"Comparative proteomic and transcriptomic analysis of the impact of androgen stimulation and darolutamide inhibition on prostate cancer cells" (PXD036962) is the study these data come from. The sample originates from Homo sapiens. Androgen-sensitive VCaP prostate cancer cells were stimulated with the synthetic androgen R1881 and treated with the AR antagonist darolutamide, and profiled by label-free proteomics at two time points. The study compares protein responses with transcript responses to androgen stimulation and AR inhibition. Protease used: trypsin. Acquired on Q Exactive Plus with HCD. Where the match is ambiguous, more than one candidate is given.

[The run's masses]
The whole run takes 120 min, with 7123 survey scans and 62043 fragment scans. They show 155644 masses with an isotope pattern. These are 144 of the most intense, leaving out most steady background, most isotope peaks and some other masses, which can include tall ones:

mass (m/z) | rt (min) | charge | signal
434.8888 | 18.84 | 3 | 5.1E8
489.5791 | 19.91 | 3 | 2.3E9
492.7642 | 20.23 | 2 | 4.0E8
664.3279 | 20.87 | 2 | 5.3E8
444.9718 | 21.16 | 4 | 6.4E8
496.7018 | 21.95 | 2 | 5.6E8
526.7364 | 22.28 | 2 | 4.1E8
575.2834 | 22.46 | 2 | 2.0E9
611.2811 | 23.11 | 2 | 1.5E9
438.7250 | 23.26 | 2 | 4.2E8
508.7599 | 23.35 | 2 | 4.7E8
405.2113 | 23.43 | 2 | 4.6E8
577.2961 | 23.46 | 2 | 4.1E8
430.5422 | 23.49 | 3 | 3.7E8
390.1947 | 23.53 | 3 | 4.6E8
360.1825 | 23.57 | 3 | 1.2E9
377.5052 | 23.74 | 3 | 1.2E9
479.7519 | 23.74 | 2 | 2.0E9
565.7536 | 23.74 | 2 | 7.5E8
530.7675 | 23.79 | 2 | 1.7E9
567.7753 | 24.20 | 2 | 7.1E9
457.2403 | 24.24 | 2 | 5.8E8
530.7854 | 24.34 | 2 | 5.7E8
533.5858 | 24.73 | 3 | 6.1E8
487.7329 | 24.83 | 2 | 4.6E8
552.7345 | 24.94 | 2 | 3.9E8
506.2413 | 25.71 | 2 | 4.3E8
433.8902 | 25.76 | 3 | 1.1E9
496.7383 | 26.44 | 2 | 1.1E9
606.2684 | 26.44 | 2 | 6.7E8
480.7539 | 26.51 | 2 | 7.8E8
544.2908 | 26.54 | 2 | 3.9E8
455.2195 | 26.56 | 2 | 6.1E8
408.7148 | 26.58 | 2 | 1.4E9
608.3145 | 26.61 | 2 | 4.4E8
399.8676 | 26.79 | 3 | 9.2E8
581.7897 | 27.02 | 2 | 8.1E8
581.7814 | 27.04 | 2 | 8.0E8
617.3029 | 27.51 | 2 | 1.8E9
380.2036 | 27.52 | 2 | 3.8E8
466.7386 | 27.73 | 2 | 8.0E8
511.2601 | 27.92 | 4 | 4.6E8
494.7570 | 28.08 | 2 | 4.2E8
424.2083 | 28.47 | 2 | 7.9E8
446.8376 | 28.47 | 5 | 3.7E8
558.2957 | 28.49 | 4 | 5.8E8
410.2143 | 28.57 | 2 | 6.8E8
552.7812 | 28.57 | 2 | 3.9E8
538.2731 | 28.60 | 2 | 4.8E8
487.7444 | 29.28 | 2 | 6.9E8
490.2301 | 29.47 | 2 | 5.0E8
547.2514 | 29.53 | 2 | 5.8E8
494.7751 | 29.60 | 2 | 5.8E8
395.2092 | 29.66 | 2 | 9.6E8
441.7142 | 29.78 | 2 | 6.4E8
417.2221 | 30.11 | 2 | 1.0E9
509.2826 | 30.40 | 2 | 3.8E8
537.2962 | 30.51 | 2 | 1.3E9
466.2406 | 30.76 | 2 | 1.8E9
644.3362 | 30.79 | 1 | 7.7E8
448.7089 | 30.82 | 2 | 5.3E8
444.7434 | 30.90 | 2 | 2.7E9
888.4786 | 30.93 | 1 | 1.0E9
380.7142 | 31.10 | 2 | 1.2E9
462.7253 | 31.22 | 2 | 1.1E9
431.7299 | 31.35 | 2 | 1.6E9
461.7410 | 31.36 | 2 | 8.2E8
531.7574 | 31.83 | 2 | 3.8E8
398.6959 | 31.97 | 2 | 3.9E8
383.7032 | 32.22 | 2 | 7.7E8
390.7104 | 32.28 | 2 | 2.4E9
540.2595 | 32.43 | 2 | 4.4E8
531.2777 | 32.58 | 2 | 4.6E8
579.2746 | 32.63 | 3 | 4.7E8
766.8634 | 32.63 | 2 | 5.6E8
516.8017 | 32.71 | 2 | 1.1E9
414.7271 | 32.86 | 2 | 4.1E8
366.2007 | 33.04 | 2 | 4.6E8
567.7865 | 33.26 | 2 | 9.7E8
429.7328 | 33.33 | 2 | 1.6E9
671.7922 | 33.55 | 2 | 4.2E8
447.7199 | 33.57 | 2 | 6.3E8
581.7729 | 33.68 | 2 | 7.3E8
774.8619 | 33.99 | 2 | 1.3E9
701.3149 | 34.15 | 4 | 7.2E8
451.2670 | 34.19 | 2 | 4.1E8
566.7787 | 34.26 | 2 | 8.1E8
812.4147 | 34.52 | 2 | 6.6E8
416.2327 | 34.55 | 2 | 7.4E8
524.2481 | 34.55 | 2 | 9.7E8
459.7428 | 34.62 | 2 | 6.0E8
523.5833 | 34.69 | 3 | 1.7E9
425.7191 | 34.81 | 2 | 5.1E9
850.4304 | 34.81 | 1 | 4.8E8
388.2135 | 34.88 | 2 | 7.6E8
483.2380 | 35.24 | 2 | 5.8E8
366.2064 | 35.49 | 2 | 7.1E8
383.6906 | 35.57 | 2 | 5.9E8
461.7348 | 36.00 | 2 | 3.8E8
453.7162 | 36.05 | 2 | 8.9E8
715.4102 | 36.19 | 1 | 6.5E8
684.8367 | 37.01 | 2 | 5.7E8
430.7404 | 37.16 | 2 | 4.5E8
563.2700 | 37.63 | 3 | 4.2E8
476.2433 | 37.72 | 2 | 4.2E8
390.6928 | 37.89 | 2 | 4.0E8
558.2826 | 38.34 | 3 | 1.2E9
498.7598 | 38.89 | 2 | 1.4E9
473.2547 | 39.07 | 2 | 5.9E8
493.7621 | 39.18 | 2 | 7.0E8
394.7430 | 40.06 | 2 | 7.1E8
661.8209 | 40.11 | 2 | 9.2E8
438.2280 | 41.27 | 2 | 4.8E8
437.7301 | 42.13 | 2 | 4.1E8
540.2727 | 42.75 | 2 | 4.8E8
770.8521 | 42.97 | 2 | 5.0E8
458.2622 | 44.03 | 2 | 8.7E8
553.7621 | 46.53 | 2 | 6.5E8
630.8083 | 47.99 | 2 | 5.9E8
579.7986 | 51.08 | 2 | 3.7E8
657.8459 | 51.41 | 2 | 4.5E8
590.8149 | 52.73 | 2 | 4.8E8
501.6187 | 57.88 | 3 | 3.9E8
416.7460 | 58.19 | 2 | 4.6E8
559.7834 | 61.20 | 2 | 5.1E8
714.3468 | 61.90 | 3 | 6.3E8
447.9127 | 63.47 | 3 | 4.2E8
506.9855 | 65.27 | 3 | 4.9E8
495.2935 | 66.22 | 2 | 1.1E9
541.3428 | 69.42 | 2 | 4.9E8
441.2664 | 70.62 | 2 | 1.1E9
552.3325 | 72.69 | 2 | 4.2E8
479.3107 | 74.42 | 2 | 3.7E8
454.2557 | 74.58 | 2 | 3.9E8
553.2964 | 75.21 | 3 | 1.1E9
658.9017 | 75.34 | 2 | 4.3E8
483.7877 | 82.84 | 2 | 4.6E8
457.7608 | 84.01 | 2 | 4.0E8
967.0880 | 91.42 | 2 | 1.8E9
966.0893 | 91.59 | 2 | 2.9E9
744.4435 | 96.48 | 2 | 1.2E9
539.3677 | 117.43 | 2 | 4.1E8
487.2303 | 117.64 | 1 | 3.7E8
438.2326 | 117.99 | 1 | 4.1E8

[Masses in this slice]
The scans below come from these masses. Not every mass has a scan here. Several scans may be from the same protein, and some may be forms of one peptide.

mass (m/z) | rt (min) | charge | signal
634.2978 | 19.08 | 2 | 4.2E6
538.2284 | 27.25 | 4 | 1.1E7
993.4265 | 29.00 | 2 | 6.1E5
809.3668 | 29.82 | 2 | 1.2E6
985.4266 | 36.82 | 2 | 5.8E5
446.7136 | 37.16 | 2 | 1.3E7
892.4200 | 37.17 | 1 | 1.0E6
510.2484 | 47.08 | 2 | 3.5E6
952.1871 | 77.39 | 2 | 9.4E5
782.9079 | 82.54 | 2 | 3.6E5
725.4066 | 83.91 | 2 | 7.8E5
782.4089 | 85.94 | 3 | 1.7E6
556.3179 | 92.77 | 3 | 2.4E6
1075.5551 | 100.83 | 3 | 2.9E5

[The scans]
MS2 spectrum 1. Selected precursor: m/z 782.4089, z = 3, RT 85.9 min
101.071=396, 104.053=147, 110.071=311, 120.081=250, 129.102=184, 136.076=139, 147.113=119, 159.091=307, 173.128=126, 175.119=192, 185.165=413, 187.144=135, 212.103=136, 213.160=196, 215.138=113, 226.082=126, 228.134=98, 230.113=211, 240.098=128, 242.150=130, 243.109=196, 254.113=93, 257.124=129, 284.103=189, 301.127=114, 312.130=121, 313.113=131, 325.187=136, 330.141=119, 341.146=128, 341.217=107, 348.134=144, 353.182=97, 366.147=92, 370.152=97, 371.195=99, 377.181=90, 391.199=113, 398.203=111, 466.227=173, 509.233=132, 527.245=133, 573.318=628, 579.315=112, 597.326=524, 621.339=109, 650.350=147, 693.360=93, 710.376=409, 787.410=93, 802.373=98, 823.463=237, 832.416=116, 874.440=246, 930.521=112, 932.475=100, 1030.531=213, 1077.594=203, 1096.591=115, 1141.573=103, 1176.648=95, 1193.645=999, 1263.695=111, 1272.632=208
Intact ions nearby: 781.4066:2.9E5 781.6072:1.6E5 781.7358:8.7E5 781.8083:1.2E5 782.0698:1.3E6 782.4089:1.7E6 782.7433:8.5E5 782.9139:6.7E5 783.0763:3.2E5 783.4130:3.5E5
Likeliest peptide: VLQQTLNYINQGVSHALTW[Dioxidation]K
Estimated confidence: 90%
Labelled peaks: imm. Q at 101.071; imm. H at 110.071; y1-18 at 129.102; imm. Y at 136.076; y1 at 147.113; imm. W at 159.091; a2 at 185.165; b2 at 213.160; b3 at 341.217; internal-LNY at 391.199; y3 at 466.227; y4 at 579.315; y5 at 650.350; y12^2 at 693.360; y6 at 787.410; y7 at 874.440; y9 at 1030.531; y11 at 1272.632

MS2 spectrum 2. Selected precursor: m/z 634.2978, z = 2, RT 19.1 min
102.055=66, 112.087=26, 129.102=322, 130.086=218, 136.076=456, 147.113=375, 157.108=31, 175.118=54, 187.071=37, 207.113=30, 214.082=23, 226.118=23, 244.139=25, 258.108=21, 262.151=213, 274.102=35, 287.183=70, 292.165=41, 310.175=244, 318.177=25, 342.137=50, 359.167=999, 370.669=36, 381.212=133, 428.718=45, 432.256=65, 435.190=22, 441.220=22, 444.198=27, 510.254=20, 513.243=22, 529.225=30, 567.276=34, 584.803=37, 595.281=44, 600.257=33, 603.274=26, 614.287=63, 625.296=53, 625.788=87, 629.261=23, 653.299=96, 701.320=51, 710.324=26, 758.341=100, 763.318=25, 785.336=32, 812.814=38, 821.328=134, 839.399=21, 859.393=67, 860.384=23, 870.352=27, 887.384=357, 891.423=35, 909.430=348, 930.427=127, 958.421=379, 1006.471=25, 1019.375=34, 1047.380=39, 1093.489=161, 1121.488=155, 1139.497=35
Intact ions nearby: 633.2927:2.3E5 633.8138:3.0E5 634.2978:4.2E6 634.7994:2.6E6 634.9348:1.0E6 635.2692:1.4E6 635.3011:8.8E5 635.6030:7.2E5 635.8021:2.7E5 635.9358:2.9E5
Likeliest peptide: RSDPGTSGEAYK
Estimated confidence: 99%
Labelled peaks: imm. E at 102.055; imm. R-17 at 112.087; y1-18 at 129.102; y1-17 at 130.086; imm. Y at 136.076; y1 at 147.113; internal-GE at 187.071; b2 at 244.139; internal-GEA at 258.108; internal-SGE at 274.102; y2-18 at 292.165; y2 at 310.175; b3-17 at 342.137; b3 at 359.167; b8-18^2 at 370.669; y3 at 381.212; b9-18^2 at 435.190; b9^2 at 444.198; y4 at 510.254; b5 at 513.243; internal-PGTSGE at 529.225; y5 at 567.276; b6 at 614.287; p-18^2 at 625.296; p-17^2 at 625.788; b7 at 701.320; b8 at 758.341; a9 at 859.393; b9-17 at 870.352; b9 at 887.384; y9-18 at 891.423; y9 at 909.430; a10 at 930.427; b10 at 958.421; a11 at 1093.489; b11 at 1121.488

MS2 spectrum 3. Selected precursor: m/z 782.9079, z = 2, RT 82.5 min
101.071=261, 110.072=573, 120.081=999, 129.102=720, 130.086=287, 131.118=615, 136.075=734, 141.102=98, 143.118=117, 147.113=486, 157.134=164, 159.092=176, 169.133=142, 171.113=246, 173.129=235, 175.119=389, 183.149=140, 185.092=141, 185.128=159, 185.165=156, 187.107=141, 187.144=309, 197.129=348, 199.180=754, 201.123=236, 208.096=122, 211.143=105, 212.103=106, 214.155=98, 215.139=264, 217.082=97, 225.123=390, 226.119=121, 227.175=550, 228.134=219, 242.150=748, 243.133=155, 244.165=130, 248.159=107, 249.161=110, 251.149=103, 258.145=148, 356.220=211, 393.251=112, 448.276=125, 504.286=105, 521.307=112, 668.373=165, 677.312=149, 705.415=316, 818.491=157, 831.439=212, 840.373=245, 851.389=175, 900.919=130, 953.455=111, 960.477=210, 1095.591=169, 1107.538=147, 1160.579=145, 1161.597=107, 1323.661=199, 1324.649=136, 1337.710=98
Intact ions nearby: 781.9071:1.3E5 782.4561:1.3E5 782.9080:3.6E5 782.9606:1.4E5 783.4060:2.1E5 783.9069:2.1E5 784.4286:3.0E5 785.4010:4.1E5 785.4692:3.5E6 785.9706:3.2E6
Likeliest peptide: LQYSLEYFQFVK
Estimated confidence: 99%
Labelled peaks: imm. Q at 101.071; imm. F at 120.081; y1-18 at 129.102; y1-17 at 130.086; imm. Y at 136.075; y1 at 147.113; a2 at 214.155; b2-17 at 225.123; b2 at 242.150; y3 at 393.251; y4-17 at 504.286; y4 at 521.307; y5 at 668.373; y6 at 831.439; y7 at 960.477; y10 at 1323.661

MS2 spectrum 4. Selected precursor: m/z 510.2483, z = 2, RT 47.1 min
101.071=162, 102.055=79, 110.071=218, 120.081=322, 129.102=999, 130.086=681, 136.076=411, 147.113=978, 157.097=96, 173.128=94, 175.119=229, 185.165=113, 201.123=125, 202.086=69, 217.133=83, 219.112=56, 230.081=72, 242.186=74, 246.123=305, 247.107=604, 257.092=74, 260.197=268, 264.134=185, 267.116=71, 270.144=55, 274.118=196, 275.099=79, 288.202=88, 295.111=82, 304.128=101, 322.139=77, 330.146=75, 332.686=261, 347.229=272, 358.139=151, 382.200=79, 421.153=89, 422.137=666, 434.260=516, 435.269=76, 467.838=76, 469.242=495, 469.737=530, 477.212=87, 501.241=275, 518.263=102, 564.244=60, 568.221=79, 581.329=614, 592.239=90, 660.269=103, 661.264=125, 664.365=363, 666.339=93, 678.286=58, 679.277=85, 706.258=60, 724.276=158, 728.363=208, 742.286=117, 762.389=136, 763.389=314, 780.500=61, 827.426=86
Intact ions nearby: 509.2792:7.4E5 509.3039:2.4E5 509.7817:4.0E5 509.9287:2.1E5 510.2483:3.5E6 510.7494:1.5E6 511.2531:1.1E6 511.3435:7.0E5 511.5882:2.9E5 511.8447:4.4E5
Likeliest peptide: QYM[Oxidation]FSSLK
Estimated confidence: 99%
Labelled peaks: a1 at 101.071; imm. F at 120.081; y1-18 at 129.102; y1-17 at 130.086; imm. Y at 136.076; y1 at 147.113; internal-SL-28 at 173.128; internal-SL at 201.123; y2-18 at 242.186; y2 at 260.197; a2 at 264.134; internal-M[Oxidation]F-28 at 267.116; b2-18 at 274.118; b2-17 at 275.099; internal-M[Oxidation]F at 295.111; internal-FSS-18 at 304.128; internal-FSS at 322.139; y3 at 347.229; b3-18 at 421.153; b3-17 at 422.137; y4 at 434.260; p-18^2 at 501.241; b4-18 at 568.221; y5 at 581.329; y6-64 at 664.365; y6 at 728.363; b6-18 at 742.286; y7-64 at 827.426

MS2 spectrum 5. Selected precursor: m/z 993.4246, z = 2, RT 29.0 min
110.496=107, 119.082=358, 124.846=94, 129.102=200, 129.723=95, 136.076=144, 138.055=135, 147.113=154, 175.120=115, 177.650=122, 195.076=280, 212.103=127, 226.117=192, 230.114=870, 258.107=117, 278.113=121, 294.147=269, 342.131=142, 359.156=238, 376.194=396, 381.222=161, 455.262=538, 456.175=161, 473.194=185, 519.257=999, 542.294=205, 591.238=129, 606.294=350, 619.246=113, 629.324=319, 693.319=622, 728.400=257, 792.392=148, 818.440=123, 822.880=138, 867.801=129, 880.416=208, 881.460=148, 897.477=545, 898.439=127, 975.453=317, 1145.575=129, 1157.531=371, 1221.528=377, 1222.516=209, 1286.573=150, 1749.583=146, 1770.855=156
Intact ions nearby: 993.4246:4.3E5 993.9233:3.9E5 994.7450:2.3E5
Likeliest peptide: TQENYEGNEEVSSPQM[Oxidation]K
Estimated confidence: 99%
Labelled peaks: y1-18 at 129.102; imm. Y at 136.076; y1 at 147.113; b2-18 at 212.103; internal-PQ at 226.117; b2 at 230.114; internal-QE at 258.107; internal-NY at 278.113; y2 at 294.147; b3-17 at 342.131; b3 at 359.156; y4-64 at 455.262; b4-17 at 456.175; b4 at 473.194; y4 at 519.257; y5-64 at 542.294; y5 at 606.294; y6-64 at 629.324; y6 at 693.319; y7 at 792.392; y11 at 1221.528

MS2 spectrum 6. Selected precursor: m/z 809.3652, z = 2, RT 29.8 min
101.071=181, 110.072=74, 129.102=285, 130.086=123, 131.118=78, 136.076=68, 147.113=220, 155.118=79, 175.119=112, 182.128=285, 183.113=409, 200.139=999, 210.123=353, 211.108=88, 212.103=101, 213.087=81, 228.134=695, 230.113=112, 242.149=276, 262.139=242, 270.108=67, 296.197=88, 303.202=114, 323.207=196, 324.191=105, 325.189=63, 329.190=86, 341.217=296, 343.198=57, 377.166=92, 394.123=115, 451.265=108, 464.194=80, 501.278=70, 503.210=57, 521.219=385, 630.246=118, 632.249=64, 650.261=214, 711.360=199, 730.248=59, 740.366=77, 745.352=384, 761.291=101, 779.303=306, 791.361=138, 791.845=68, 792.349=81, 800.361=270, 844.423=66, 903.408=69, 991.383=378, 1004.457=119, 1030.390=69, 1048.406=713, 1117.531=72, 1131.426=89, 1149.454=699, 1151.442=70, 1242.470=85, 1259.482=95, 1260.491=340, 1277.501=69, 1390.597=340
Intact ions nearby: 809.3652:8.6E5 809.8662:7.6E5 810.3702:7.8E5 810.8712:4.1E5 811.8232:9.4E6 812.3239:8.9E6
Likeliest peptide: QVIQTGPDEEGSDDK
Estimated confidence: 99%
Labelled peaks: a1 at 101.071; y1-18 at 129.102; y1-17 at 130.086; y1 at 147.113; a2 at 200.139; b2-18 at 210.123; b2-17 at 211.108; internal-QT-18 at 212.103; internal-PD at 213.087; b2 at 228.134; internal-QT at 230.113; internal-IQ at 242.149; y2 at 262.139; internal-GPD at 270.108; b3-18 at 323.207; b3-17 at 324.191; internal-IQT-18 at 325.189; b3 at 341.217; internal-IQT at 343.198; y3 at 377.166; b4-18 at 451.265; y4 at 464.194; y5-18 at 503.210; y5 at 521.219; y12-18^2 at 630.246; y6-18 at 632.249; y6 at 650.261; y7-18 at 761.291; y7 at 779.303; p-18^2 at 800.361; y9 at 991.383; y10-18 at 1030.390; y10 at 1048.406; y11 at 1149.454; y12-17 at 1260.491; y12 at 1277.501; y13 at 1390.597

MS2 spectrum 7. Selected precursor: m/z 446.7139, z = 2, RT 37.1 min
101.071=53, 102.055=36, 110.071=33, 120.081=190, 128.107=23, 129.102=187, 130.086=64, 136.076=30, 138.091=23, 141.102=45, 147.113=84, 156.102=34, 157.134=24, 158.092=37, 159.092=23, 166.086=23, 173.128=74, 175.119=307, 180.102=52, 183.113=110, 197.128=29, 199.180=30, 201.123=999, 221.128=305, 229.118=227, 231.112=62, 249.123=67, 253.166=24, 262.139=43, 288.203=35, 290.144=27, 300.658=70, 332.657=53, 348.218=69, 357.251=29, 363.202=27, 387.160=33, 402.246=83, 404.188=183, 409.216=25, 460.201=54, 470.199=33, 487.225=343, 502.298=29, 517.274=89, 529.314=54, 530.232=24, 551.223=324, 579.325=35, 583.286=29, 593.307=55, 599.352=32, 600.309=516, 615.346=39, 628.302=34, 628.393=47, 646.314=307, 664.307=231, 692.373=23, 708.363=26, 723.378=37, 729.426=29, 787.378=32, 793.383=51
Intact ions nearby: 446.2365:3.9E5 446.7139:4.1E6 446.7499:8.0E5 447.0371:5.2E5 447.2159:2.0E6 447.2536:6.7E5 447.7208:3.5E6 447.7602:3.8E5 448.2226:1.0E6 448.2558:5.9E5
Likeliest peptide: DLLM[Oxidation]NDR
Estimated confidence: 99%
Labelled peaks: y1-17 at 158.092; y1 at 175.119; a2 at 201.123; b2 at 229.118; y2 at 290.144; y5-64^2 at 300.658; y5^2 at 332.657; y3-17 at 387.160; y3 at 404.188; y4-64 at 487.225; y4 at 551.223; y5-64 at 600.309; y5 at 664.307

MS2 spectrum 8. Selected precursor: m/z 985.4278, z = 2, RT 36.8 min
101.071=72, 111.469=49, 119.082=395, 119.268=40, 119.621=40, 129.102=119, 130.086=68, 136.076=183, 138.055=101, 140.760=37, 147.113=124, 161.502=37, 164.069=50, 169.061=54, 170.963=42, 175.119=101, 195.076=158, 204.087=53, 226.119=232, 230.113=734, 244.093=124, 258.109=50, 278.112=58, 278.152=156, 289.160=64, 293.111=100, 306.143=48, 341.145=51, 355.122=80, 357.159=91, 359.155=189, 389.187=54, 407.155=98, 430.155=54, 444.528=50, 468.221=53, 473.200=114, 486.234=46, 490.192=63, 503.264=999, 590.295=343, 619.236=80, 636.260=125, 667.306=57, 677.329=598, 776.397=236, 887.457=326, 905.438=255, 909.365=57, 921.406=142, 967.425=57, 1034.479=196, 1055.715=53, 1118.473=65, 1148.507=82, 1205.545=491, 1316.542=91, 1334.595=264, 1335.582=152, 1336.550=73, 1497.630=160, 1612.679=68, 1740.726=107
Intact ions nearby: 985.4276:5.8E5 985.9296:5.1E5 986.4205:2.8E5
Against scan 5, the neutral mass is about 15.99 Da lighter. Recurring here: that scan's b2, b3, b4 and y1. Shifted by that mass: that scan's y2 to 278.152, y4 to 503.264, y5 to 590.295, y6 to 677.329, y7 to 776.397.
Likeliest peptide: TQENYEGNEEVSSPQMK
Estimated confidence: 99%
Labelled peaks: imm. Q at 101.071; y1-18 at 129.102; y1-17 at 130.086; imm. Y at 136.076; y1 at 147.113; internal-PQ at 226.119; b2 at 230.113; internal-EN at 244.093; internal-QE at 258.109; internal-NY at 278.112; y2 at 278.152; internal-YE at 293.111; b3-18 at 341.145; internal-PQM at 357.159; b3 at 359.155; y3-17 at 389.187; internal-ENY at 407.155; internal-EGNE at 430.155; b4 at 473.200; y4-17 at 486.234; y4 at 503.264; y5 at 590.295; b5-17 at 619.236; b5 at 636.260; y6 at 677.329; y7 at 776.397; y8 at 905.438; y9 at 1034.479; y11 at 1205.545; y12 at 1334.595; y15 at 1740.726

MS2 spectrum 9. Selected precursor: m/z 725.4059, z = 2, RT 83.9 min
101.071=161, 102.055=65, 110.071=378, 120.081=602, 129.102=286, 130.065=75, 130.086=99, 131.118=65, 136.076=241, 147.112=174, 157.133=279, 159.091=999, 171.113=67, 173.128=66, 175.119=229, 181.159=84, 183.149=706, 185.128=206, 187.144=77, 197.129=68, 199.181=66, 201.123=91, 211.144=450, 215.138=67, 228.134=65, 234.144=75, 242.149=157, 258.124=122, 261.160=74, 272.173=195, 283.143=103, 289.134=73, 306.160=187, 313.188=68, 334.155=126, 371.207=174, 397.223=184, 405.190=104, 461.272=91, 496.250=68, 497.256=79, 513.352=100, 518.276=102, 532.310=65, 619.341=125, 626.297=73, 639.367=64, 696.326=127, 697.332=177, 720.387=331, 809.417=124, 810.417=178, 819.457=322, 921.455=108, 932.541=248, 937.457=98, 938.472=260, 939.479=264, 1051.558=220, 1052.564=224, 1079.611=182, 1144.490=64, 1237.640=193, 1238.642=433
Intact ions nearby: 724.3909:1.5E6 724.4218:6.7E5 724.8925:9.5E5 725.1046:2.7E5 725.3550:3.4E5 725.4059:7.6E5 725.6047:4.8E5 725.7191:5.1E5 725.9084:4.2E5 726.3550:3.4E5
Likeliest peptide: IAWFLVTSANLSK
Estimated confidence: 99%
Labelled peaks: imm. F at 120.081; y1-18 at 129.102; y1-17 at 130.086; y1 at 147.112; a2 at 157.133; imm. W at 159.091; b2 at 185.128; y2 at 234.144; b3 at 371.207; internal-AWF at 405.190; y4 at 461.272; b4 at 518.276; y5 at 532.310; y6 at 619.341; y7 at 720.387; y8 at 819.457; y9 at 932.541; y10 at 1079.611

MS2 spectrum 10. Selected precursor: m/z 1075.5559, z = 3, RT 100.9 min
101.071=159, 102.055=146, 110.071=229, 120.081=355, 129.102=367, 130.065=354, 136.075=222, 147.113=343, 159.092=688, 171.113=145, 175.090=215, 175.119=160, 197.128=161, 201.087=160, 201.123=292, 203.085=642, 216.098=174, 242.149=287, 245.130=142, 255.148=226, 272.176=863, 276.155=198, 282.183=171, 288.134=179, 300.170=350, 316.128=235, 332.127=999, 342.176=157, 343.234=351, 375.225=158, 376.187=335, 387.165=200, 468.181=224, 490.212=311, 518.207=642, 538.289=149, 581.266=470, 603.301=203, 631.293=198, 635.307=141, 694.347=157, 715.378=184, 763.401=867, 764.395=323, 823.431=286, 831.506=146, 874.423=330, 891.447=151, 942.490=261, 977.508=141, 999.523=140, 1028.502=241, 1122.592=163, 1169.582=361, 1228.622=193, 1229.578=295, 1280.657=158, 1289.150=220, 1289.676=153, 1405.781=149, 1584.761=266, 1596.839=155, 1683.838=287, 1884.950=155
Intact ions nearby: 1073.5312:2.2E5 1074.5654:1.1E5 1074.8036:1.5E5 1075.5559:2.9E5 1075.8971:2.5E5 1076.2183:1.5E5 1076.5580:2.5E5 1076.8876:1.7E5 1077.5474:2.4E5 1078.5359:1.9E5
Likeliest peptide: MAEWIQQNNILSIVLQDSLHQPQYVEK
Estimated confidence: 99%
Labelled peaks: imm. Q at 101.071; imm. E at 102.055; imm. H at 110.071; y1-18 at 129.102; imm. Y at 136.075; y1 at 147.113; imm. W at 159.092; a2 at 175.090; internal-AE at 201.087; internal-LS at 201.123; b2 at 203.085; internal-IQ at 242.149; internal-WI-28 at 272.176; y2 at 276.155; internal-EW-28 at 288.134; internal-WI at 300.170; internal-EW at 316.128; b3 at 332.127; internal-NNI at 342.176; y3 at 375.225; internal-AEW at 387.165; a4 at 490.212; b4 at 518.207; y4 at 538.289; b5 at 631.293; y6 at 763.401; y7-17 at 874.423; y7 at 891.447; y16^2 at 942.490; y8 at 1028.502; y10 at 1228.622; y22-17^2 at 1289.150; y14 at 1683.838

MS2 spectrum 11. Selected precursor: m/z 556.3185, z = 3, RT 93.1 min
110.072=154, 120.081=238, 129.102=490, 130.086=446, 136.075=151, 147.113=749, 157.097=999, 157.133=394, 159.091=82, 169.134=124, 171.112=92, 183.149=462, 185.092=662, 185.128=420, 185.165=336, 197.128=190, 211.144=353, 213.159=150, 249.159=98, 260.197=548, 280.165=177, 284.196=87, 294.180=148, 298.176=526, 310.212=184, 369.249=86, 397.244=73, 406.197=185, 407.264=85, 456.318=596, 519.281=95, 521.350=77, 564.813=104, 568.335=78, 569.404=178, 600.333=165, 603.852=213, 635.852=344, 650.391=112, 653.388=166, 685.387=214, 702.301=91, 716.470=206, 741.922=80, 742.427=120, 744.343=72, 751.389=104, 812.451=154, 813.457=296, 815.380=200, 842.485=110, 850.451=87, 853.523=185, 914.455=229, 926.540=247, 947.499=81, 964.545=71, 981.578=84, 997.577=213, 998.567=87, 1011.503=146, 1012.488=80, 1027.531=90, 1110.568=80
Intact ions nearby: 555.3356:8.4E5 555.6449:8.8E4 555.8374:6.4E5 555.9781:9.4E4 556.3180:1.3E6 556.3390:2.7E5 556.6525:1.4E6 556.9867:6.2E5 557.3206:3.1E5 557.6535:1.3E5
Likeliest peptide: SPLVAAM[Oxidation]QHFLPVLK
Estimated confidence: 99%
Labelled peaks: imm. H at 110.072; imm. F at 120.081; y1-18 at 129.102; y1-17 at 130.086; y1 at 147.113; a2 at 157.097; internal-PV-28 at 169.134; internal-VA at 171.112; internal-PL-28 at 183.149; b2 at 185.092; internal-LV-28 at 185.165; internal-PV at 197.128; internal-PL at 211.144; internal-LV at 213.159; y2 at 260.197; b3-18 at 280.165; internal-LVA at 284.196; b3 at 298.176; internal-PLV at 310.212; a4 at 369.249; b4 at 397.244; y4 at 456.318; y9^2 at 564.813; y10-64^2 at 568.335; y5 at 569.404; y10^2 at 600.333; y11-64^2 at 603.852; y11^2 at 635.852; y12-64^2 at 653.388; y12^2 at 685.387; y6 at 716.470; y13^2 at 741.922; y13^2 iso1 at 742.427; y7 at 853.523; y8 at 981.578

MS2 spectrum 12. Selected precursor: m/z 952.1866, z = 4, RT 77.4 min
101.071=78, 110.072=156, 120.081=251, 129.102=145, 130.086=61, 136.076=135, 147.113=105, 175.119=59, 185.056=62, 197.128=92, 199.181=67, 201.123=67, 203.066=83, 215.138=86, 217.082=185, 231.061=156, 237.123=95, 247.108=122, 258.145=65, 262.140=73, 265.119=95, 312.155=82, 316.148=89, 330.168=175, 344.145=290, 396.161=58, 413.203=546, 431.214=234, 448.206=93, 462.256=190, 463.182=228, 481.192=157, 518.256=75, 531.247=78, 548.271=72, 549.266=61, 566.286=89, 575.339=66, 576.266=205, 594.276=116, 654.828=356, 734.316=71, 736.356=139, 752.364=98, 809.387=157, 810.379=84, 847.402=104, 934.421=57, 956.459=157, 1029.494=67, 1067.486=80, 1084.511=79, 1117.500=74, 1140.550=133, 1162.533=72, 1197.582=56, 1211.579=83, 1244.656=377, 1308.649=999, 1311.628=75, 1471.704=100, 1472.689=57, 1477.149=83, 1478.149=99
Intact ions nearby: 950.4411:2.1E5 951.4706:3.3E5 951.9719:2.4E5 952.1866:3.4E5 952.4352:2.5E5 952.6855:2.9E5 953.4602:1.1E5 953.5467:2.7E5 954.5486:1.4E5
Likeliest peptide: not identified
Seems to contain ions of: TDITYPAGFM[Oxidation]DVISIDK (2+, m/z 951.47): y1 at 147.113; b2 at 217.082; y2 at 262.140; b3 at 330.168; b4 at 431.214; y4 at 462.256; y5 at 575.339; b5 at 594.276; y12 at 1308.649; y13 at 1471.704

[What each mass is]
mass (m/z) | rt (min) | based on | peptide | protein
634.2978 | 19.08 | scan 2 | RSDPGTSGEAYK | PARL
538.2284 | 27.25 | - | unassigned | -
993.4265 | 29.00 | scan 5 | TQENYEGNEEVSSPQM[Oxidation]K | USP9Y
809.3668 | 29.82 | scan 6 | QVIQTGPDEEGSDDK | IPO7
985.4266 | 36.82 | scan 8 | TQENYEGNEEVSSPQMK | USP9Y
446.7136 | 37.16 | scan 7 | DLLM[Oxidation]NDR | PDS5A (or a close relative)
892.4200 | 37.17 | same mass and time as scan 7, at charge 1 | DLLM[Oxidation]NDR | PDS5A (or a close relative)
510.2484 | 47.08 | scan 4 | QYM[Oxidation]FSSLK | XRCC5
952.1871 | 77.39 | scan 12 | unassigned | -
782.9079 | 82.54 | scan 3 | LQYSLEYFQFVK | USP9Y
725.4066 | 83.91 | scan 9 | IAWFLVTSANLSK | TDP1
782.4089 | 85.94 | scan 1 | VLQQTLNYINQGVSHALTW[Dioxidation]K | IPO7
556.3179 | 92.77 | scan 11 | SPLVAAM[Oxidation]QHFLPVLK | IPO7
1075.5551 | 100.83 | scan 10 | MAEWIQQNNILSIVLQDSLHQPQYVEK | USP9Y

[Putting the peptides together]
- Scans 1, 6 and 11: 3 peptides of Importin-7 (IPO7, O95373). These scans cover residues 168-182, 321-340 and 590-604 of its 1038 residues.
- Scans 3, 5, 8 and 10: 3 peptides of Ubiquitin carboxyl-terminal hydrolase 9Y (USP9Y, O00507). These scans cover residues 387-413, 2004-2015 and 2537-2553 of its 2555 residues.